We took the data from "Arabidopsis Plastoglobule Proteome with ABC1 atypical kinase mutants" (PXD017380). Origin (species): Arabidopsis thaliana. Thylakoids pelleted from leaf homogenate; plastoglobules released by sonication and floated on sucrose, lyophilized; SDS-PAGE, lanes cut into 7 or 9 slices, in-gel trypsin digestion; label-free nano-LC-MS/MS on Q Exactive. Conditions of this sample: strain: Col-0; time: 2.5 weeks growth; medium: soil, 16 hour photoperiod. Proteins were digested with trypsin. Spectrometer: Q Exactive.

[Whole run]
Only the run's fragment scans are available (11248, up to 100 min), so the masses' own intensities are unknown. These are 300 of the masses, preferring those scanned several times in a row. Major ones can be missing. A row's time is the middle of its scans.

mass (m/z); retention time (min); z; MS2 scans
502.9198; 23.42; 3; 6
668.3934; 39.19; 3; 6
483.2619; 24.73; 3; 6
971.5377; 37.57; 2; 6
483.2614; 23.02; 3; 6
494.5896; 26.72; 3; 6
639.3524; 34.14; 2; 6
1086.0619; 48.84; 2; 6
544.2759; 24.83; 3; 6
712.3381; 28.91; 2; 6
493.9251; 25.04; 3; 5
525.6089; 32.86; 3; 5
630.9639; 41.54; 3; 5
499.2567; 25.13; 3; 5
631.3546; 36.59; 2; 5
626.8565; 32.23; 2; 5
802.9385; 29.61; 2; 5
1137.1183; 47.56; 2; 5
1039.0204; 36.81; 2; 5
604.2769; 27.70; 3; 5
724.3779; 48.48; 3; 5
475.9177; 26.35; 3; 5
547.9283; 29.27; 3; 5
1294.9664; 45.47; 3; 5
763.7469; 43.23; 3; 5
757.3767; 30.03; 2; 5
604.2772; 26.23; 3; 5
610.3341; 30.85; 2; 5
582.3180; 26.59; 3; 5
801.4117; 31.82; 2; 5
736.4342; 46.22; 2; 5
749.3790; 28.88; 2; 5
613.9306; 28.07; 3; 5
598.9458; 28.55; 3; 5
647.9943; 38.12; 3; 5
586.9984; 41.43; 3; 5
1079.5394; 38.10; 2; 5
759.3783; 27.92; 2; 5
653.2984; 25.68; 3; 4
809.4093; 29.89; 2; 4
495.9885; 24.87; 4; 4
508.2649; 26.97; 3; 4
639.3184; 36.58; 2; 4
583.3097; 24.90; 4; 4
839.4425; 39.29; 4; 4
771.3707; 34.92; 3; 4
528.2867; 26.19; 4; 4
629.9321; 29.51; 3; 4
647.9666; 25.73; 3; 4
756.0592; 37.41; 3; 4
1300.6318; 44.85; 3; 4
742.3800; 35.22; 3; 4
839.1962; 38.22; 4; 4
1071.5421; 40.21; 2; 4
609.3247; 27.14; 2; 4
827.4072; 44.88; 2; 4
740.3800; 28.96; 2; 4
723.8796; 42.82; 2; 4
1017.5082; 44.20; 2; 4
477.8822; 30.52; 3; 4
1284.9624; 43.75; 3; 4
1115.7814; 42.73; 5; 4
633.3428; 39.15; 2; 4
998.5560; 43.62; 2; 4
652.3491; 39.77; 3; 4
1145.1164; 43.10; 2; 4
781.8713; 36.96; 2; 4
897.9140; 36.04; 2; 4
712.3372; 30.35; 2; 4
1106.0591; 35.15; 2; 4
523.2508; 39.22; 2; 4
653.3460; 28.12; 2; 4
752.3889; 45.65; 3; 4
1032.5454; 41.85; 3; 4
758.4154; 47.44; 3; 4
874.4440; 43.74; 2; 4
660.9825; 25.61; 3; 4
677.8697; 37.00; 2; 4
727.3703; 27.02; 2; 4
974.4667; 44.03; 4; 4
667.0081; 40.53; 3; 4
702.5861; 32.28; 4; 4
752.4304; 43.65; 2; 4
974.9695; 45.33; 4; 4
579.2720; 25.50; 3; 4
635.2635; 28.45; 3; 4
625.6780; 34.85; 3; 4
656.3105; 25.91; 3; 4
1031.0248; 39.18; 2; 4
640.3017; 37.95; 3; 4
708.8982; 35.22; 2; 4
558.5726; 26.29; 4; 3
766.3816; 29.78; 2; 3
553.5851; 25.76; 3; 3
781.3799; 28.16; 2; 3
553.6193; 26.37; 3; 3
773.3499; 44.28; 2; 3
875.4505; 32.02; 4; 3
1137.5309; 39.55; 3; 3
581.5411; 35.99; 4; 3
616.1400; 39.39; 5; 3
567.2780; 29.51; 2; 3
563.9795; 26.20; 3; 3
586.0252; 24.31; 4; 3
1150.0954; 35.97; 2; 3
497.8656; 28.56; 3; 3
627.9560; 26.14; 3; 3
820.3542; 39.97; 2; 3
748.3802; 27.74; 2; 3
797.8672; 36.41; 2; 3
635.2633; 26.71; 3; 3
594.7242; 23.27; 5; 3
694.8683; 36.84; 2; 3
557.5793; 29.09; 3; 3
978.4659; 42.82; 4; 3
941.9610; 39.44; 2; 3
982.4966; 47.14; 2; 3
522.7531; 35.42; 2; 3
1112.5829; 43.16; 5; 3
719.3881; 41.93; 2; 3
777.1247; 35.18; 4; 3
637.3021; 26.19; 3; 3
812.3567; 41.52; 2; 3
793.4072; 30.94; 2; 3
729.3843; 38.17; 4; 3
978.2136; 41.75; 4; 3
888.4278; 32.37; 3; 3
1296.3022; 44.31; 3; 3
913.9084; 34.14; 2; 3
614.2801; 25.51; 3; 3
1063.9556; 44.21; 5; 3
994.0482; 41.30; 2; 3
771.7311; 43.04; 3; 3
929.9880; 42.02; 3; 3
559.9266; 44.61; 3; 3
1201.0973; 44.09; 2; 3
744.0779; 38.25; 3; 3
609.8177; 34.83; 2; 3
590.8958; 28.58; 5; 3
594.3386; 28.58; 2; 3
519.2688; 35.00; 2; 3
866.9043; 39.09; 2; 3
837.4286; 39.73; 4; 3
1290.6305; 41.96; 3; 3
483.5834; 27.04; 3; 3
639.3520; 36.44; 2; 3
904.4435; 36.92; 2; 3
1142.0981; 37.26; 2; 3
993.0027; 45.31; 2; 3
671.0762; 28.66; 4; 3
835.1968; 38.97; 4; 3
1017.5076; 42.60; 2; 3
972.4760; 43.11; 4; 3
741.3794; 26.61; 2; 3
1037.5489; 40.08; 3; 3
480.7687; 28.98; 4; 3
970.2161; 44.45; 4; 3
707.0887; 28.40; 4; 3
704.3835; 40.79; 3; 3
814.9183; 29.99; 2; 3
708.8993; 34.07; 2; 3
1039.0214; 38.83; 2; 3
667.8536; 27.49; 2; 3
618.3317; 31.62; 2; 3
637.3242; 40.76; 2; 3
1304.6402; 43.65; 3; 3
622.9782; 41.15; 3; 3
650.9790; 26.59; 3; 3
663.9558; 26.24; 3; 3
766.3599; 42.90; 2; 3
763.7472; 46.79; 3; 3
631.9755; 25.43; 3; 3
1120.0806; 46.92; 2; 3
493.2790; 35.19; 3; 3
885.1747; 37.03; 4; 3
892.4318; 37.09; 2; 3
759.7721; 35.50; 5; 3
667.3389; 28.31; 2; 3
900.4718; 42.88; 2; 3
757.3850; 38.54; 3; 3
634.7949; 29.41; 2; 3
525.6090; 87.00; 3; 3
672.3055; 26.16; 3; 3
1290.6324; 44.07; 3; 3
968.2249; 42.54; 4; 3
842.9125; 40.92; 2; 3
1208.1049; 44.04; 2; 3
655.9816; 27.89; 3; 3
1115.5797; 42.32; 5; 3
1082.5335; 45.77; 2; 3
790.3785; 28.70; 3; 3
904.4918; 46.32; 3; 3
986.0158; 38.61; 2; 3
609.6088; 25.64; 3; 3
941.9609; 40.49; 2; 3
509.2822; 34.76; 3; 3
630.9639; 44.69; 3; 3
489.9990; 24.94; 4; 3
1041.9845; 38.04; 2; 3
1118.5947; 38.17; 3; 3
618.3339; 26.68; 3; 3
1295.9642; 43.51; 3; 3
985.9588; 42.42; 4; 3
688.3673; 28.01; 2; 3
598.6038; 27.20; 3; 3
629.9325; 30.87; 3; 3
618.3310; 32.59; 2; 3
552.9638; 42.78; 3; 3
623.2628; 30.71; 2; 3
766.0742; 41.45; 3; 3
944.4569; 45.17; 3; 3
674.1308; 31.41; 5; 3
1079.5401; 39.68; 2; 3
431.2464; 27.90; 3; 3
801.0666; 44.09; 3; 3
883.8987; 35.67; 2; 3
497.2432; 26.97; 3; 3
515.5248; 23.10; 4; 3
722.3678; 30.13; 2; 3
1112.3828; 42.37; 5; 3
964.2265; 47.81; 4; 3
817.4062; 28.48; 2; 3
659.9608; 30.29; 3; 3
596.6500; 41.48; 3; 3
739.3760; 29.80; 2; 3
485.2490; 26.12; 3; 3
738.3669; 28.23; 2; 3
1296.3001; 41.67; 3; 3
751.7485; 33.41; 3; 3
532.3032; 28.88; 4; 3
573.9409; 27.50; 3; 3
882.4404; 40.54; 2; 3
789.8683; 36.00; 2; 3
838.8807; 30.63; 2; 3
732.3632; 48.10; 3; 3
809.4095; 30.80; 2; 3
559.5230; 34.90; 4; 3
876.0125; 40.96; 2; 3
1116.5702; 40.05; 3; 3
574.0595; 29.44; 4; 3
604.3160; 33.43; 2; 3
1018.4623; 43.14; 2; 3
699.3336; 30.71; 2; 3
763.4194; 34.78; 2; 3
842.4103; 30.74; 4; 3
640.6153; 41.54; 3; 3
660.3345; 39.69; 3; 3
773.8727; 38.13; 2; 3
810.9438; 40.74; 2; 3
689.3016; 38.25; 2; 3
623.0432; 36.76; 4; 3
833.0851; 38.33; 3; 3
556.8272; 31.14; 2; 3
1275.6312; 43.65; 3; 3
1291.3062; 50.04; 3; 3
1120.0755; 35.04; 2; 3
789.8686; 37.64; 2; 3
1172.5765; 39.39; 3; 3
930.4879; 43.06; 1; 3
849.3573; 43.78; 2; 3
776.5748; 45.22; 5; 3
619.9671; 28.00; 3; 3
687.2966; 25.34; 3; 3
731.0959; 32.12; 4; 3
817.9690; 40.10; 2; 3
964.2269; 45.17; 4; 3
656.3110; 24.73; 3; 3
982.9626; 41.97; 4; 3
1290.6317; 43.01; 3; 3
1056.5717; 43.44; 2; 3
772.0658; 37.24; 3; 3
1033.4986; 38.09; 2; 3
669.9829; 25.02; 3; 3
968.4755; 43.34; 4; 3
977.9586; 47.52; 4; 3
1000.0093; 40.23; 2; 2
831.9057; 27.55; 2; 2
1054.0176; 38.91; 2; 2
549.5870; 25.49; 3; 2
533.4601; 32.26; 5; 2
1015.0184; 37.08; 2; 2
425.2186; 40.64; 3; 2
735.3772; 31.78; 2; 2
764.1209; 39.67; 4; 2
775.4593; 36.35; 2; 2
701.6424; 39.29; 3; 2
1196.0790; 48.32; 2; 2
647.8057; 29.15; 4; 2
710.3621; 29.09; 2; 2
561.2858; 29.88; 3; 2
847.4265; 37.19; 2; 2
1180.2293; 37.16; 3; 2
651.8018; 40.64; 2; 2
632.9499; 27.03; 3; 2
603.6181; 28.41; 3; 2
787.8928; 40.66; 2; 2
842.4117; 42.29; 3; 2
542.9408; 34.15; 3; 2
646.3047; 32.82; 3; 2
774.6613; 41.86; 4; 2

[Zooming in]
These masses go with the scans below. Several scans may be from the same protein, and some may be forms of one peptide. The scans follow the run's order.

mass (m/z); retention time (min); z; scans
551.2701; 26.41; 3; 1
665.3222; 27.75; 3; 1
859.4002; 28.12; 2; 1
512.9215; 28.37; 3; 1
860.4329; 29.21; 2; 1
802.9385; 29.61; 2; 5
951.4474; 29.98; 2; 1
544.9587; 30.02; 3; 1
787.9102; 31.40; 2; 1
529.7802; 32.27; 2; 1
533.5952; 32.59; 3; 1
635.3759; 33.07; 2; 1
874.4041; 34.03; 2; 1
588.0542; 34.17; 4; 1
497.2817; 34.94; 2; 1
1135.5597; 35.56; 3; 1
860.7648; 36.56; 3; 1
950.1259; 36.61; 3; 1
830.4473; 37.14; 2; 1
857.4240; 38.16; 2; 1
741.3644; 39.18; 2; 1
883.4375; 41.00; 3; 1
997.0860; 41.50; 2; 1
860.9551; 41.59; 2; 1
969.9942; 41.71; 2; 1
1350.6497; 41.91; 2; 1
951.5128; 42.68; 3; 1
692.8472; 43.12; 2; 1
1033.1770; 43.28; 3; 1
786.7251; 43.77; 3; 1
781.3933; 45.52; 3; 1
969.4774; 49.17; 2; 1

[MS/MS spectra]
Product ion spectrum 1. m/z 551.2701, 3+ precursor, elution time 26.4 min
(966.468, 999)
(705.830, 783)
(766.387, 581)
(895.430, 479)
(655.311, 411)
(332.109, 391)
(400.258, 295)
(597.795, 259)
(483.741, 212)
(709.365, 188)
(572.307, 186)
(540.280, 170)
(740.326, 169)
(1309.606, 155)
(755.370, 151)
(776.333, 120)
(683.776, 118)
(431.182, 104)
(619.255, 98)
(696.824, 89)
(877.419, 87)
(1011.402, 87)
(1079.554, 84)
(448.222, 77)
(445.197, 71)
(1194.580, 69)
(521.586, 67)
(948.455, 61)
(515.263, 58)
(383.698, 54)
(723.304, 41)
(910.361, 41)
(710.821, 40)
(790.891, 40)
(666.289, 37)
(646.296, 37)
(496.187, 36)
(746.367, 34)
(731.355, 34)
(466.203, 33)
Labelled peaks: y10 = 966.468; y14 2+ = 705.830; y8 = 766.387; y9 = 895.430; y13 2+ = 655.311; int. TDD = 332.109; y4 = 400.258; y12 2+ = 597.795; y10 2+ = 483.741; y7 = 709.365; y6 = 572.307; y11 2+ = 540.280; y13 = 1309.606; y15 2+ = 755.370; int. VTDD = 431.182; y14-H2O 2+ = 696.824; y9-H2O = 877.419; y11 = 1079.554; y9 2+ = 448.222; int. TDDI = 445.197; y12 = 1194.580; y10-H2O = 948.455; y8 2+ = 383.698; y16 2+ = 790.891; y13-H2O 2+ = 646.296; y15-H2O 2+ = 746.367
Candidate: AAVTDDIAEGHGDVGPK
Conf.: 0.99

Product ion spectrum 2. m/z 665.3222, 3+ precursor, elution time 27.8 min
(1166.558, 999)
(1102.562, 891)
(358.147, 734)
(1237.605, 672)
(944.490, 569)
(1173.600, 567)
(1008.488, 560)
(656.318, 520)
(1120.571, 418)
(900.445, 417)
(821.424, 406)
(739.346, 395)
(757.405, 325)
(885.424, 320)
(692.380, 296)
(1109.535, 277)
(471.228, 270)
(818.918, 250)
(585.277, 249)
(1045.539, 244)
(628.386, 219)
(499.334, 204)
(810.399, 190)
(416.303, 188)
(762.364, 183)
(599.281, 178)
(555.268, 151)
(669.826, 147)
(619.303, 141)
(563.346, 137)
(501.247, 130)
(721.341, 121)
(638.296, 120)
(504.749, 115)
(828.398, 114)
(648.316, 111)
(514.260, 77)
Labelled peaks: nothing assigned
Candidate: unidentified

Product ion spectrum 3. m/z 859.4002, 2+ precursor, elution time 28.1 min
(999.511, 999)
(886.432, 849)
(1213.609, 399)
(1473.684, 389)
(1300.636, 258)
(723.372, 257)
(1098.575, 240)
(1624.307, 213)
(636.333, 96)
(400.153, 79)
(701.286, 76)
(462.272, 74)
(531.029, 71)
Labelled peaks: y9 = 999.511; y8 = 886.432; y11 = 1213.609; y12 = 1300.636; y7 = 723.372; y10 = 1098.575; y6 = 636.333; b4-H2O = 400.153; b7-H2O = 701.286; y4 = 462.272
Candidate: ENSSSDVIYSSSSVTR
Conf.: 0.99

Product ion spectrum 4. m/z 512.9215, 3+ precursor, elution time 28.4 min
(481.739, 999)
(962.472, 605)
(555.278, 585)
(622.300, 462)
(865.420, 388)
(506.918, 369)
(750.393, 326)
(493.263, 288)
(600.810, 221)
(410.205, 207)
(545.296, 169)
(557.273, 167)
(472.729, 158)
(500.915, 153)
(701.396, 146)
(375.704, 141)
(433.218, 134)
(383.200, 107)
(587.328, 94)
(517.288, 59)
Labelled peaks: y8 2+ = 481.739; y8 = 962.472; y9 2+ = 555.278; y5 = 622.300; y7 = 865.420; precursor-H2O 3+ = 506.918; y6 = 750.393; y4 = 493.263; b4-H2O = 410.205; b5-H2O = 557.273; y8-H2O 2+ = 472.729; y6 2+ = 375.704; y7 2+ = 433.218
Candidate: QAEVFPDKENFGR
Conf.: 0.90

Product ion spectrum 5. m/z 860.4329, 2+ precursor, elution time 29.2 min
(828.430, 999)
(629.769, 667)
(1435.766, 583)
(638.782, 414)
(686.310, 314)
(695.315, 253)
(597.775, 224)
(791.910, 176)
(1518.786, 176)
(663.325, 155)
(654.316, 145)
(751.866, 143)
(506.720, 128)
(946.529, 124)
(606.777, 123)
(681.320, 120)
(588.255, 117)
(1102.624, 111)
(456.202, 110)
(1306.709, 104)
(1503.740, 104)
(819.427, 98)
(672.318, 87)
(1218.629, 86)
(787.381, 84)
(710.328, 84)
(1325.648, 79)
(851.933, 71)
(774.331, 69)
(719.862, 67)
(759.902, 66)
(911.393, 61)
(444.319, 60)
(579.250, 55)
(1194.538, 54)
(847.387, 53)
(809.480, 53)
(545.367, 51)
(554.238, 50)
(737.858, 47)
Labelled peaks: precursor-CH4SO 2+ = 828.430; b11-H2O 2+ = 629.769; y13 = 1435.766; b11 2+ = 638.782; b12-H2O 2+ = 686.310; b12 2+ = 695.315; y14 2+ = 791.910; b13 2+ = 751.866; b9 2+ = 506.720; y8 = 946.529; b10 2+ = 588.255; y10 = 1102.624; b8 2+ = 456.202; y12 = 1306.709; b14 2+ = 787.381; b7-CH4SO = 710.328; precursor-NH3 2+ = 851.933; b7 = 774.331; y14-CH4SO 2+ = 759.902; b8 = 911.393; y4 = 444.319; b10-H2O 2+ = 579.250; b8-CH4SO = 847.387; y7 = 809.480; y5 = 545.367; b5-CH4SO = 554.238
Candidate: HM[+15.9949]EGFGVHTYTLIAK
Conf.: 0.99

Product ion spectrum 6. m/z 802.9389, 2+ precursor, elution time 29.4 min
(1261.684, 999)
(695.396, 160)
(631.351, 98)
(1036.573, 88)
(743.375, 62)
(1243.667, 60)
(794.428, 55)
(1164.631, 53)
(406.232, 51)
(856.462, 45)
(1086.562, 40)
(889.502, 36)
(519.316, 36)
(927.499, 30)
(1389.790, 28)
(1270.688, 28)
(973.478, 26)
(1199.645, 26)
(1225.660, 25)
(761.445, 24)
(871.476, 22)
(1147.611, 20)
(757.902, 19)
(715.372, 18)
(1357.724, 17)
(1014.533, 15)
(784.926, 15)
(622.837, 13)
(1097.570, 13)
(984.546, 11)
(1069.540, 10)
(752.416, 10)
Labelled peaks: y11 = 1261.684; y12 2+ = 695.396; y11 2+ = 631.351; y9 = 1036.573; int. PQFQEI = 743.375; y11-H2O = 1243.667; precursor-NH3 2+ = 794.428; y10 = 1164.631; y4 = 406.232; b9 = 1086.562; y8 = 889.502; y5 = 519.316; y12 = 1389.790; b11 = 1270.688; b8 = 973.478; b10 = 1199.645; y7 = 761.445; y10-NH3 = 1147.611; b12 = 1357.724; y11-NH3 2+ = 622.837; b9-NH3 = 1069.540; y13 2+ = 752.416
Candidate: TNKPQFQEIIASTK
Conf.: 0.99

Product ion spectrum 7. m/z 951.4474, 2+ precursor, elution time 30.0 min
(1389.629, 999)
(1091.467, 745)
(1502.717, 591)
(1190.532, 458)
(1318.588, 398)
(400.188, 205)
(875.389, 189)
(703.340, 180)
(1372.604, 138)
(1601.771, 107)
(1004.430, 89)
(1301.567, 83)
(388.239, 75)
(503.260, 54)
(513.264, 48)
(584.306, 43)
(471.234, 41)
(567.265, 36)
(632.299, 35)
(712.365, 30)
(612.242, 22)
Labelled peaks: y13 = 1389.629; y10 = 1091.467; y14 = 1502.717; y11 = 1190.532; y12 = 1318.588; b4 = 400.188; y8 = 875.389; y6 = 703.340; y13-NH3 = 1372.604; y15 = 1601.771; y9 = 1004.430; y12-NH3 = 1301.567; y4 = 503.260; b5 = 513.264; b6 = 584.306; y5 = 632.299; b7 = 712.365
Candidate: NGEVIAQVSEGDAEDVNR
Conf.: 0.99

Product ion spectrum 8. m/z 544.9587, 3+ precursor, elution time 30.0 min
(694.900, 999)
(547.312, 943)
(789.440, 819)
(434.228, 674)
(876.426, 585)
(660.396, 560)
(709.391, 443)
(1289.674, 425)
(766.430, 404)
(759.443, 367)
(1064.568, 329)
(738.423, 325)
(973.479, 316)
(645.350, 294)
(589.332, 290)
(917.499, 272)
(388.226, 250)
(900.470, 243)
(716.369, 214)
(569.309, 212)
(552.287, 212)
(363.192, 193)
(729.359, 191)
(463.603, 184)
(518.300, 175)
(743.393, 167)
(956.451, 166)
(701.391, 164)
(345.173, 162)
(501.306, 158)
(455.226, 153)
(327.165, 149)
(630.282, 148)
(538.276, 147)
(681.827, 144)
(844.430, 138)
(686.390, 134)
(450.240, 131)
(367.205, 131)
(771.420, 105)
Relative to scan 6, this peptide measures about 27.99 Da heavier. Recurring here: that scan's b8. Moved by the same mass: scan 6's y4 to 434.228, y5 to 547.312, y7 to 789.440, y8 to 917.499, y9 to 1064.568.
Labelled peaks: y5 = 547.312; y7 = 789.440; y4 = 434.228; y6 = 660.396; y12 2+ = 709.391; y11 = 1289.674; y9 = 1064.568; b8 = 973.479; y11 2+ = 645.350; y8 = 917.499; y8-NH3 = 900.470; b6 = 716.369; b5 = 569.309; b5-NH3 = 552.287; y3 = 363.192; b8-NH3 = 956.451; b3-NH3 = 327.165; b7 = 844.430
Candidate: TNKPQFQEIIAS[+27.9949]TK
Conf.: 0.65
Other contenders: TNKPQFQEIIAST[+27.9949]K - 0.25
The peaks do not settle the modification site.

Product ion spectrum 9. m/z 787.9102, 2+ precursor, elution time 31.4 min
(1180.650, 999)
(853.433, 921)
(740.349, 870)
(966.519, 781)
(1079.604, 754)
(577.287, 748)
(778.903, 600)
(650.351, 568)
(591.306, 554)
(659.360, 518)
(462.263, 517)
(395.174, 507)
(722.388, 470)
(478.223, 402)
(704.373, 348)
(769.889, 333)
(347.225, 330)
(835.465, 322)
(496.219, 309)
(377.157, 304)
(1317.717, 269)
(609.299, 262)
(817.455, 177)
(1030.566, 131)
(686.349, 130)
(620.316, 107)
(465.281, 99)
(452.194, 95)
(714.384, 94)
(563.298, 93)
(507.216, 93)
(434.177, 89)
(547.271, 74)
Labelled peaks: y10 = 1180.650; y7 = 853.433; y6 = 740.349; y8 = 966.519; y9 = 1079.604; y5 = 577.287; precursor-H2O 2+ = 778.903; y11-H2O 2+ = 650.351; y11 2+ = 659.360; y4 = 462.263; b3 = 395.174; b6 = 722.388; b6-H2O = 704.373; y3 = 347.225; b7 = 835.465; b4 = 496.219; b3-H2O = 377.157; y11 = 1317.717; b5 = 609.299; b7-H2O = 817.455; int. HTLI = 465.281; y12-H2O 2+ = 714.384
Candidate: EQHTLIIYDDLSK
Conf.: 0.99

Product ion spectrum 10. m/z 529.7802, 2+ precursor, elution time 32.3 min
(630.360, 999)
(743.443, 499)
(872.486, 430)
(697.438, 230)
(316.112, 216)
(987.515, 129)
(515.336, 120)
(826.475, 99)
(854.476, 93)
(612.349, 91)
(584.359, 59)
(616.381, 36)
Labelled peaks: y5 = 630.360; y6 = 743.443; y7 = 872.486; b3 = 316.112; y8 = 987.515; y4 = 515.336; y7-H2O = 854.476; y5-H2O = 612.349
Candidate: ADEIS[+27.9949]NIIR
Conf.: 0.90

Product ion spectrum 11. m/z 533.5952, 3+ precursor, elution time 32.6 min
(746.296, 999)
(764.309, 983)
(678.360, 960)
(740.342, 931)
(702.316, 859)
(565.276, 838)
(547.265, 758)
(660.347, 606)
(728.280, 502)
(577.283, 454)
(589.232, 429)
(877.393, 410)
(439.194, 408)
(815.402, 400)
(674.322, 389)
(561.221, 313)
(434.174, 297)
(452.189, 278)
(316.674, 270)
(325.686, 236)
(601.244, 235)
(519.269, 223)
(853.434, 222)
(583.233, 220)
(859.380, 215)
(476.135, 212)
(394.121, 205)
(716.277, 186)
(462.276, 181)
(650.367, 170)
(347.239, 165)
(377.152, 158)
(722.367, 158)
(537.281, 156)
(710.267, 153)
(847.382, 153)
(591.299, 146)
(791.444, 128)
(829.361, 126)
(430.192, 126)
Labelled peaks: y6-H2O = 746.296; y6 = 764.309; y7 = 877.393; y7 2+ = 439.194; b11-H2O 2+ = 674.322; y5 = 601.244; y5-H2O = 583.233; y7-H2O = 859.380; b3-H2O = 377.152; b5-H2O = 591.299; y7-H2O 2+ = 430.192
Candidate: EQHTLIIYDDLSK + an aluminium ion in place of three protons (+23.958 Da) (site open)
Conf.: 0.40

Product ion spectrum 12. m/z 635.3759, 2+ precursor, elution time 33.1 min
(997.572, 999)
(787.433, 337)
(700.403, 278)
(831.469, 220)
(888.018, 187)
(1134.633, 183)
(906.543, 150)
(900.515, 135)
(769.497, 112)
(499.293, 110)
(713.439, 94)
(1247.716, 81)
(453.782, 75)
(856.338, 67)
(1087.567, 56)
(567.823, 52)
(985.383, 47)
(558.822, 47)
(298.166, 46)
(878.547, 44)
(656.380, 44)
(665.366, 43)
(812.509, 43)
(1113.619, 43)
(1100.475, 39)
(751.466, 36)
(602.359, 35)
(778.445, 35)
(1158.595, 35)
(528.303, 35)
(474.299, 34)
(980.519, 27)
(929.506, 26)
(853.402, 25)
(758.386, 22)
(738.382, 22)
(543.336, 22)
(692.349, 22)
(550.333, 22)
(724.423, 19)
Labelled peaks: y8 = 787.433; y7 = 700.403; y9 = 900.515; y11 = 1113.619
Candidate: RVNLSLAAAQAR
Conf.: 0.60

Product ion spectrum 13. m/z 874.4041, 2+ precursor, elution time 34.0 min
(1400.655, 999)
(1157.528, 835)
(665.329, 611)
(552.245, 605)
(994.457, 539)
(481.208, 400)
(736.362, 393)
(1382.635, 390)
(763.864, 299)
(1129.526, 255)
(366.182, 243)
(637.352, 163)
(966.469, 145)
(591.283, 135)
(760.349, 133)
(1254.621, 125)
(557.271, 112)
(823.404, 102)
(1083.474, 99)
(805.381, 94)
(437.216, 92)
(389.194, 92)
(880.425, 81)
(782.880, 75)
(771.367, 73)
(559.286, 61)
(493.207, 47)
Labelled peaks: b11 = 1157.528; b6 = 665.329; b5 = 552.245; b10 = 994.457; b4 = 481.208; b7 = 736.362; y12 = 1382.635; b3 = 366.182; a10 = 966.469; y4 = 591.283; y13 2+ = 760.349; b8 = 823.404; y9 = 1083.474; b8-H2O = 805.381; int. LHDA = 437.216; b9 = 880.425
Candidate: DLHDAIASGNYPEW[+31.9898]K
Conf.: 0.85

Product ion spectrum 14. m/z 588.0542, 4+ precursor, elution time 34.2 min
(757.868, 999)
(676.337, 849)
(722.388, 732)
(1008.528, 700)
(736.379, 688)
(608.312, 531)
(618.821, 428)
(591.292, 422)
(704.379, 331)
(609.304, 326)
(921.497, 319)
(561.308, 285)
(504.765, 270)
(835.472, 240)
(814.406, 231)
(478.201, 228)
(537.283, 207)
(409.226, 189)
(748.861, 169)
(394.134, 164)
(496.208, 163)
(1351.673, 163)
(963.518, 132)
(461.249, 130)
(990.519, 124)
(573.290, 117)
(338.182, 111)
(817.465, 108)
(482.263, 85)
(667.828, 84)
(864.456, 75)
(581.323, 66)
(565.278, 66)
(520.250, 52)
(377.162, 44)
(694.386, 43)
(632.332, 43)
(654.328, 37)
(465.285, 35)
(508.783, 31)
Against scan 9, this peptide measures about 774.38 Da heavier. The peaks in common include that scan's b4, b5, b6 and b7. Moved by the same mass: scan 9's y5 to 1351.673 (y11 here).
Labelled peaks: y12 2+ = 757.868; y11 2+ = 676.337; b6 = 722.388; y8 = 1008.528; y6 = 736.379; y5 = 608.312; y10 2+ = 618.821; b5-H2O = 591.292; b6-H2O = 704.379; b5 = 609.304; y7 = 921.497; y9 2+ = 561.308; y8 2+ = 504.765; b7 = 835.472; y13 2+ = 814.406; b4-H2O = 478.201; y4 = 537.283; y3 = 409.226; y12-H2O 2+ = 748.861; b4 = 496.208; y11 = 1351.673; y7 2+ = 461.249; y8-H2O = 990.519; y2 = 338.182; b7-H2O = 817.465; y11-NH3 2+ = 667.828; y4-NH3 = 520.250; b3-H2O = 377.162; int. HTLI = 465.285
Candidate: EQHTLIIYDDLSK[+57.0215]QAQAYR
Conf.: 0.90

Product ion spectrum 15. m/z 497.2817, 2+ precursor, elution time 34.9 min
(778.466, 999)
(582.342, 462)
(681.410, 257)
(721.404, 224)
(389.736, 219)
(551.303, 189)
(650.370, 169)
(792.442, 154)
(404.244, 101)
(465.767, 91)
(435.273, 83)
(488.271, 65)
Labelled peaks: y6 = 778.466; y4 = 582.342; y5 = 681.410; y6 2+ = 389.736; y3 = 435.273
Candidate: NTPVFFIR
Conf.: 0.99

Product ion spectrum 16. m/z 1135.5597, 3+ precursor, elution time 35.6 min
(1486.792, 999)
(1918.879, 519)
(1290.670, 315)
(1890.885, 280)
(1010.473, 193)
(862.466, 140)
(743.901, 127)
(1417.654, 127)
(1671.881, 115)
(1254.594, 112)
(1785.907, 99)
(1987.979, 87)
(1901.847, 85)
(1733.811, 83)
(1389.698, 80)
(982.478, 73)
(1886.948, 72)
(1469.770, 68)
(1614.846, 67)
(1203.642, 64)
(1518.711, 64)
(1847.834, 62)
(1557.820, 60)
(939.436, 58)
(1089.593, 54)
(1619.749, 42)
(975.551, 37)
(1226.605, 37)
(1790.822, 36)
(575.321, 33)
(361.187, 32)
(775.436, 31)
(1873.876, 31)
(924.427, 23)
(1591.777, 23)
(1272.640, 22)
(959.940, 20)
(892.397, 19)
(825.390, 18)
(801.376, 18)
Labelled peaks: y14 = 1486.792; b18 = 1918.879; y12 = 1290.670; a18 = 1890.885; b9 = 1010.473; y8 = 862.466; y14 2+ = 743.901; b12 = 1417.654; y17 = 1671.881; b11 = 1254.594; y18 = 1785.907; y20 = 1987.979; b18-NH3 = 1901.847; b15 = 1733.811; a9 = 982.478; y19 = 1886.948; y14-NH3 = 1469.770; y16 = 1614.846; y11 = 1203.642; b13 = 1518.711; b17 = 1847.834; y15 = 1557.820; b8 = 939.436; y10 = 1089.593; b14 = 1619.749; y9 = 975.551; a11 = 1226.605; b16 = 1790.822; y5 = 575.321; y3 = 361.187; y7 = 775.436; b17 2+ = 924.427; y12-H2O = 1272.640; b18 2+ = 959.940; b7 = 825.390; b14-H2O 2+ = 801.376
Candidate: YRPSSAYNAPFYTTNGGAPVSNNISSLTIGER
Conf.: 0.99

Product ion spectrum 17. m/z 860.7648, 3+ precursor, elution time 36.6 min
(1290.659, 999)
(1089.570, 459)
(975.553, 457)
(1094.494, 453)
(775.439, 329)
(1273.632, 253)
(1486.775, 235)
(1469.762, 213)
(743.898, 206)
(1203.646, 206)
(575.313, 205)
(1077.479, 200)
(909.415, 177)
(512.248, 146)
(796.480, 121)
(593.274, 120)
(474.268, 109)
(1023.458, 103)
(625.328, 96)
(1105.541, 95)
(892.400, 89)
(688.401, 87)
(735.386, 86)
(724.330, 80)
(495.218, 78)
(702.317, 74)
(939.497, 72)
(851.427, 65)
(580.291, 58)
Relative to scan 16, this peptide measures about 824.38 Da lighter. Shared peaks include that scan's y5, y7, y9, y11, y12, y14 and y14 2+. Shifted by that mass: that scan's b12 to 593.274 (b5 here), b15 to 909.415 (b8 here), b17 to 1023.458 (b10 here), b18 to 1094.494 (b11 here).
Labelled peaks: y12 = 1290.659; y9 = 975.553; b11 = 1094.494; y7 = 775.439; y12-NH3 = 1273.632; y14 = 1486.775; y14-NH3 = 1469.762; y14 2+ = 743.898; y11 = 1203.646; y5 = 575.313; b11-NH3 = 1077.479; b8 = 909.415; int. PVSNN = 512.248; b5 = 593.274; y4 = 474.268; b10 = 1023.458; b8-NH3 = 892.400; y6 = 688.401; y14-NH3 2+ = 735.386; int. PFYTTN = 724.330
Candidate: NAPFYTTNGGAPVSNNISSLTIGER
Conf.: 0.99

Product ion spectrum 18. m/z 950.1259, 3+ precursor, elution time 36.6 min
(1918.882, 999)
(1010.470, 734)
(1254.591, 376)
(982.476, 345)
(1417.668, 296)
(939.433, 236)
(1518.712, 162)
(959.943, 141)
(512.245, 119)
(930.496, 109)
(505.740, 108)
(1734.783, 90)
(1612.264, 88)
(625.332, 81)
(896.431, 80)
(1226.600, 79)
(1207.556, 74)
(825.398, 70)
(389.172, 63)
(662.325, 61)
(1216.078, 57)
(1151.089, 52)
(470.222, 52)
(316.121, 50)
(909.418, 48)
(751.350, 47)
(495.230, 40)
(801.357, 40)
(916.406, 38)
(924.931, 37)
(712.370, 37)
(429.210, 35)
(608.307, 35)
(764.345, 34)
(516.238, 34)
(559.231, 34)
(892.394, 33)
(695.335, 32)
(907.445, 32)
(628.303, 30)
Compared with scan 16, the neutral mass is about 556.30 Da lighter. The peaks in common include that scan's b7, b8, b9, b11, b12, b13, b18 and b18 2+. Moved by the same mass: that scan's y14 to 930.496 (y9 here).
Labelled peaks: b18 = 1918.882; b9 = 1010.470; b11 = 1254.591; a9 = 982.476; b12 = 1417.668; b8 = 939.433; b13 = 1518.712; b18 2+ = 959.943; int. PVSNN = 512.245; y9 = 930.496; b9 2+ = 505.740; int. PVSNNI = 625.332; a11 = 1226.600; b7 = 825.398; b6 = 662.325; b8 2+ = 470.222; b13-NH3 2+ = 751.350; int. SNNI = 429.210
Candidate: YRPSSAYNAPFYTTNGGAPVSNNISSL
Conf.: 0.90

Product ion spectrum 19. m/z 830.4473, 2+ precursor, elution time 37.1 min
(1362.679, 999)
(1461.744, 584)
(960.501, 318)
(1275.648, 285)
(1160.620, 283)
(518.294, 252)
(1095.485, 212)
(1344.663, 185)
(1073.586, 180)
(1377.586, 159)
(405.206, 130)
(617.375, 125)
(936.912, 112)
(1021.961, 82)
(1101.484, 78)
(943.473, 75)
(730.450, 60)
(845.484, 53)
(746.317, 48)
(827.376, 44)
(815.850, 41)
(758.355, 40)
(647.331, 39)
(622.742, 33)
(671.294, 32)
Labelled peaks: y13 = 1362.679; y14 = 1461.744; y9 = 960.501; y12 = 1275.648; y11 = 1160.620; y5 = 518.294; y13-H2O = 1344.663; y10 = 1073.586; y4 = 405.206; y9-NH3 = 943.473; y7 = 730.450; y8 = 845.484
Candidate: VVVSDSLDDIVLNSGK
Conf.: 0.99

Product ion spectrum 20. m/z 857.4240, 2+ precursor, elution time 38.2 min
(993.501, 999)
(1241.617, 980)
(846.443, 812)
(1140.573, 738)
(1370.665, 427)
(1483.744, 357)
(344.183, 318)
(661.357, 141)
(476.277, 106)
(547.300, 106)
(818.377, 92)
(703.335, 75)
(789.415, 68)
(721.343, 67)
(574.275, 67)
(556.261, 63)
Labelled peaks: y9 = 993.501; y11 = 1241.617; y8 = 846.443; y10 = 1140.573; y12 = 1370.665; y13 = 1483.744; b3 = 344.183; y6 = 661.357; y4 = 476.277; y5 = 547.300; b6-H2O = 703.335; y7 = 789.415; b6 = 721.343; b5 = 574.275; b5-H2O = 556.261
Candidate: TELETFFGQNALESK
Conf.: 0.99

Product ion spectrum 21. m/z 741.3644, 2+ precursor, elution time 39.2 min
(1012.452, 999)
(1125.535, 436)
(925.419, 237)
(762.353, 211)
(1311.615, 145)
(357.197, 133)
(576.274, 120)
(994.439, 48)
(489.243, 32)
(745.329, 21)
Labelled peaks: y8 = 1012.452; y9 = 1125.535; y7 = 925.419; y6 = 762.353; y10 = 1311.615; y5 = 576.274; y8-H2O = 994.439; y4 = 489.243; y6-NH3 = 745.329
Candidate: GIWISYWSQADR
Conf.: 0.99

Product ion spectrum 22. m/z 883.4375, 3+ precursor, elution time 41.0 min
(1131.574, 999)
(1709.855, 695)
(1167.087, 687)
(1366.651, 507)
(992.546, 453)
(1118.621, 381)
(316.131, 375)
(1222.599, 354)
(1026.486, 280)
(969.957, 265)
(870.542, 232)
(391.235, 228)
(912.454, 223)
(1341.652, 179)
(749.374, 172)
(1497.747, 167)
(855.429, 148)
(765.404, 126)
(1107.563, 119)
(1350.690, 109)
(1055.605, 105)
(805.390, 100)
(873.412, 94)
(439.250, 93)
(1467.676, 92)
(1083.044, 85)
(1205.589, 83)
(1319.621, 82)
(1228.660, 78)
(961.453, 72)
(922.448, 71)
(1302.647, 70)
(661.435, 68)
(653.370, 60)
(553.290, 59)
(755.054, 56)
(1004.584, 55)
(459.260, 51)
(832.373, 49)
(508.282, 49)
Labelled peaks: y19 2+ = 1131.574; y14 = 1709.855; y20 2+ = 1167.087; y8 = 992.546; b2 = 316.131; y10 = 1222.599; y17 2+ = 1026.486; y16 2+ = 969.957; y3 = 391.235; y15 2+ = 912.454; y12 2+ = 749.374; y12 = 1497.747; y14 2+ = 855.429; y9 = 1107.563; y11 = 1350.690; y7-H2O 2+ = 439.250; y18 2+ = 1083.044; y10-NH3 = 1205.589; y16-NH3 2+ = 961.453; b8-NH3 = 922.448; y5 = 653.370
Candidate: WEAPLIDNPDFKDDPELYVFPK
Conf.: 0.50
Other contenders: WEAPLIDNPDFKDDPEIYVFPK - 0.50
Mass alone cannot separate the I and L versions.

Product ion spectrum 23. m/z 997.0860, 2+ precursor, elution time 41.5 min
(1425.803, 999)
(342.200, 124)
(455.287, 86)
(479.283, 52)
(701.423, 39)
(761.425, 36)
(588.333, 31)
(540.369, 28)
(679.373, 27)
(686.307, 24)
Labelled peaks: y14 = 1425.803; b3 = 342.200; b4 = 455.287; y7 = 701.423; y15-NH3 2+ = 761.425; y6 = 588.333
Candidate: LVELLPENSLAIISSAPVK
Conf.: 0.90

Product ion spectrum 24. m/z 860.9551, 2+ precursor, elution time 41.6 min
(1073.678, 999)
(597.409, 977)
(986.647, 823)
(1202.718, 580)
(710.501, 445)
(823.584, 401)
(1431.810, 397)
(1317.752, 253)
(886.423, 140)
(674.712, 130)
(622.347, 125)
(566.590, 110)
Labelled peaks: y9 = 1073.678; y5 = 597.409; y8 = 986.647; y10 = 1202.718; y6 = 710.501; y7 = 823.584; y12 = 1431.810; y11 = 1317.752
Candidate: SAMNDESYILPVLLR
Conf.: 0.99

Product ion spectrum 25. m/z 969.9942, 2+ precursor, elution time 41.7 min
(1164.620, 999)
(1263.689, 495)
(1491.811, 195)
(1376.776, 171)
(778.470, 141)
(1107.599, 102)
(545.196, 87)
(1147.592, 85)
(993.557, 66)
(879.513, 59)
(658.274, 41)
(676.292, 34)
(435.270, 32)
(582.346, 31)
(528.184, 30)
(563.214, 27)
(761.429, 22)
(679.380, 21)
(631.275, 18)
Against scan 15, this peptide measures about 945.42 Da heavier. The peaks in common include that scan's y3, y4 and y6.
Labelled peaks: y10 = 1164.620; y11 = 1263.689; y13 = 1491.811; y12 = 1376.776; y6 = 778.470; y9 = 1107.599; b5-H2O = 545.196; y10-NH3 = 1147.592; y8 = 993.557; y7 = 879.513; b6 = 676.292; y3 = 435.270; y4 = 582.346; b5 = 563.214; y6-NH3 = 761.429
Candidate: EGNFDLVGNNTPVFFIR
Conf.: 0.99

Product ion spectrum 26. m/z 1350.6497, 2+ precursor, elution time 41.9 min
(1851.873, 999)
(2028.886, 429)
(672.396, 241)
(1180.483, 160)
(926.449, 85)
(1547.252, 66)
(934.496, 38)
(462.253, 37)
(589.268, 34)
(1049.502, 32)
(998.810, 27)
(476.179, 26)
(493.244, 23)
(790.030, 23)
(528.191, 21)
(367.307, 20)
Labelled peaks: y16 = 1851.873; b17 = 2028.886; y6 = 672.396; y16 2+ = 926.449; y8 = 934.496; y4 = 462.253; y9 = 1049.502
Candidate: LFIQTMDPADEDKFDFDPLDVTK
Conf.: 0.60

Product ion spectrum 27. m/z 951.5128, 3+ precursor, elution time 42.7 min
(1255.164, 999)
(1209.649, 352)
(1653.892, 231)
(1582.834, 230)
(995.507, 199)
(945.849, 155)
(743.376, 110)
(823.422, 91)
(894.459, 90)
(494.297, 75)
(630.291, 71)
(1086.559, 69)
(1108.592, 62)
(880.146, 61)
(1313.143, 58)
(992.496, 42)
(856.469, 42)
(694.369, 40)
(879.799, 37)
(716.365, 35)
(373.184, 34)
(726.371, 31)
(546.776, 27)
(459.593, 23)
Labelled peaks: y22 2+ = 1255.164; y11 = 1209.649; y14 = 1582.834; y9 = 995.507; int. PQFQEI = 743.376; y7 = 823.422; y8 = 894.459; y4 = 494.297; int. PQFQE = 630.291; b9 = 1086.559; y10 = 1108.592
Candidate: TNKPQFQEIIASTK[+57.0215]TLTAEAESFLK
Conf.: 0.70

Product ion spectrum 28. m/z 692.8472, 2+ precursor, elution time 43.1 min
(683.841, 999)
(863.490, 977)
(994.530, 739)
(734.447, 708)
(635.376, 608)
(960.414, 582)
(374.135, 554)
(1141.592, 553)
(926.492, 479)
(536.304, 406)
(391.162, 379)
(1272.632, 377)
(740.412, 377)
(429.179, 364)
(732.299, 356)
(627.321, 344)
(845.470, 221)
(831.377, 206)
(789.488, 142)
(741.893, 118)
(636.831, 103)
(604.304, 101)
Labelled peaks: precursor-H2O 2+ = 683.841; y7 = 863.490; y8 = 994.530; y6 = 734.447; y5 = 635.376; b8-H2O = 960.414; b3-NH3 = 374.135; y9 = 1141.592; y4 = 536.304; b3 = 391.162; b6-H2O = 732.299; y7-H2O = 845.470; b7-H2O = 831.377
Candidate: QDFMEVVEFLK
Conf.: 0.99

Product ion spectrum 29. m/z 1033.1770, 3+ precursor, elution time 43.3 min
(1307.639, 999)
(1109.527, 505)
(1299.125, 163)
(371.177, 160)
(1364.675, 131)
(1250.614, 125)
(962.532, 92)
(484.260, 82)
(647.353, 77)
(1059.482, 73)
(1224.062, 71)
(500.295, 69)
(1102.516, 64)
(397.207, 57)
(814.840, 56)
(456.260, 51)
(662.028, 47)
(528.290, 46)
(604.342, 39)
Labelled peaks: y22 2+ = 1307.639; y18 2+ = 1109.527; y22-NH3 2+ = 1299.125; b3 = 371.177; y8 = 962.532; b4 = 484.260; y5 = 647.353; b18-H2O 2+ = 1059.482; int. LPGE = 397.207
Candidate: LPC[+57.0215]LPGELPSYNDWENHLTTIFPEVR
Conf.: 0.60

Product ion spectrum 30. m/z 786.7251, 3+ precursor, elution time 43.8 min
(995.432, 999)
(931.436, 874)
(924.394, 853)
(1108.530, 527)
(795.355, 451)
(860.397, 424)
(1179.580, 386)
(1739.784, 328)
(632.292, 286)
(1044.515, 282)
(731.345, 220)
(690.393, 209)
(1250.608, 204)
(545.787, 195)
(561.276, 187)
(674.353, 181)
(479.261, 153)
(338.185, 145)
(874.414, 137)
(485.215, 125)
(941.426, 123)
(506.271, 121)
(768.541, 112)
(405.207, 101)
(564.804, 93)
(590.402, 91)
Labelled peaks: y7 = 995.432; y7-CH4SO = 931.436; y6 = 924.394; y8 = 1108.530; y5 = 795.355; y6-CH4SO = 860.397; y9 = 1179.580; y15 = 1739.784; y4 = 632.292; b6 = 690.393; y10 = 1250.608; y2 = 338.185; y3 = 485.215; b4 = 506.271
Candidate: TLQYLAPYTGAALAEYFM[+15.9949]YR
Conf.: 0.99

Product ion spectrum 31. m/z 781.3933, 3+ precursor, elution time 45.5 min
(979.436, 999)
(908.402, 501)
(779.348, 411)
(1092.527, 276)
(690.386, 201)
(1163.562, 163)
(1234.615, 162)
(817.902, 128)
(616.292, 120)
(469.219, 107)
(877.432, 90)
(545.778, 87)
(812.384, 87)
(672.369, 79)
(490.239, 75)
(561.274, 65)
Relative to scan 30, this peptide measures about 16.00 Da lighter. Recurring here: scan 30's b6. Shifted by that mass: scan 30's y3 to 469.219, y4 to 616.292, y5 to 779.348, y6 to 908.402, y7 to 979.436.
Labelled peaks: y7 = 979.436; y6 = 908.402; y5 = 779.348; y8 = 1092.527; b6 = 690.386; y9 = 1163.562; y10 = 1234.615; y14-H2O 2+ = 817.902; y4 = 616.292; y3 = 469.219; b6-H2O = 672.369; int. PYTGAA = 561.274
Candidate: TLQYLAPYTGAALAEYFMYR
Conf.: 0.90

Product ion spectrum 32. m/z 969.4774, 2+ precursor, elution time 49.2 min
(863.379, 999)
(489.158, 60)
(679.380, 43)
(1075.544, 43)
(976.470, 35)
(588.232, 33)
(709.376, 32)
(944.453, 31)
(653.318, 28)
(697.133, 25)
Labelled peaks: b8 = 863.379; b10 = 1075.544; b9 = 976.470; y8-H2O = 944.453
Candidate: QKTTTGMDLVFSHESEK
Conf.: 0.60

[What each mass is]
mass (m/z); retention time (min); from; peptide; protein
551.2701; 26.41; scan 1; AAVTDDIAEGHGDVGPK; NAD-ME2
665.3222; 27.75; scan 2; unknown; -
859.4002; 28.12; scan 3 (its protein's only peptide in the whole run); ENSSSDVIYSSSSVTR; LCYB (rests on one peptide)
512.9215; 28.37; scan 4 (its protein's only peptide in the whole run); QAEVFPDKENFGR; MCCB (rests on one peptide)
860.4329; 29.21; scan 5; HM[+15.9949]EGFGVHTYTLIAK; CAT3
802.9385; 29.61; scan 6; TNKPQFQEIIASTK; atpA
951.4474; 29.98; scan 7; NGEVIAQVSEGDAEDVNR; ALDH2B7
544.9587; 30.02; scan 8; TNKPQFQEIIAS[+27.9949]TK (site uncertain); atpA
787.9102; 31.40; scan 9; EQHTLIIYDDLSK; atpA
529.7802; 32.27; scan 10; ADEIS[+27.9949]NIIR; atpA
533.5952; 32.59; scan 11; EQHTLIIYDDLSK plus an aluminium ion in place of three protons (+23.958 Da), site not determined (only a guess); atpA, if the peptide is right
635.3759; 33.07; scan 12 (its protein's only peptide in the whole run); RVNLSLAAAQAR (uncertain); At5g13560 (Q8GY46), if the peptide is right (rests on one peptide)
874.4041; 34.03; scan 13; DLHDAIASGNYPEW[+31.9898]K; CAT3
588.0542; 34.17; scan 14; EQHTLIIYDDLSK[+57.0215]QAQAYR; atpA
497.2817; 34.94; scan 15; NTPVFFIR; CAT3
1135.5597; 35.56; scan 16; YRPSSAYNAPFYTTNGGAPVSNNISSLTIGER; CAT3
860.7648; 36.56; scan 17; NAPFYTTNGGAPVSNNISSLTIGER; CAT3
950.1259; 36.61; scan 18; YRPSSAYNAPFYTTNGGAPVSNNISSL; CAT3
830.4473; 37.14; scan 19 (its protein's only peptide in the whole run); VVVSDSLDDIVLNSGK; PDIL1-1 (rests on one peptide)
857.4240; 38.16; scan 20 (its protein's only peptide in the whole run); TELETFFGQNALESK; ALDH3I1 (rests on one peptide)
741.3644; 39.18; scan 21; GIWISYWSQADR; CAT3
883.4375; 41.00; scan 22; WEAPLIDNPDFKDDPELYVFPK (I or L uncertain); CRT2
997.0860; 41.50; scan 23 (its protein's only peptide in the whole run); LVELLPENSLAIISSAPVK; ICP55 (rests on one peptide)
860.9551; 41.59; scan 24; SAMNDESYILPVLLR; At5g03900
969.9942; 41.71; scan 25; EGNFDLVGNNTPVFFIR; CAT3
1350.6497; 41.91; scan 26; LFIQTMDPADEDKFDFDPLDVTK (uncertain); CAT3, if the peptide is right
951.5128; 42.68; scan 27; TNKPQFQEIIASTK[+57.0215]TLTAEAESFLK (uncertain); atpA, if the peptide is right
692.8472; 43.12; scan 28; QDFMEVVEFLK; FTSH2 (or a close relative)
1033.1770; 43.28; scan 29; LPC[+57.0215]LPGELPSYNDWENHLTTIFPEVR (uncertain); GSH1, if the peptide is right
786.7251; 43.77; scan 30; TLQYLAPYTGAALAEYFM[+15.9949]YR; atpA
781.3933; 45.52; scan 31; TLQYLAPYTGAALAEYFMYR; atpA
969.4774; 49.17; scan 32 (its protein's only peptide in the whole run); QKTTTGMDLVFSHESEK (uncertain); ARID5, if the peptide is right (rests on one peptide)

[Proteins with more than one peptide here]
- Scans 5, 13, 15, 16, 17, 18, 21 and 25: 8 peptides of Catalase-3 (CAT3, Q42547). These scans cover residues 6-37, 130-146, 201-215, 254-268 and 465-476 of its 492 residues. Scan 26 may belong here too.
- Scans 6, 8, 9, 10, 14, 30 and 31: 5 peptides of ATP synthase subunit alpha, chloroplastic (atpA, P56757). These scans cover residues 6-14, 234-272 and 467-480 of its 507 residues. Scans 11 and 27 may belong here too.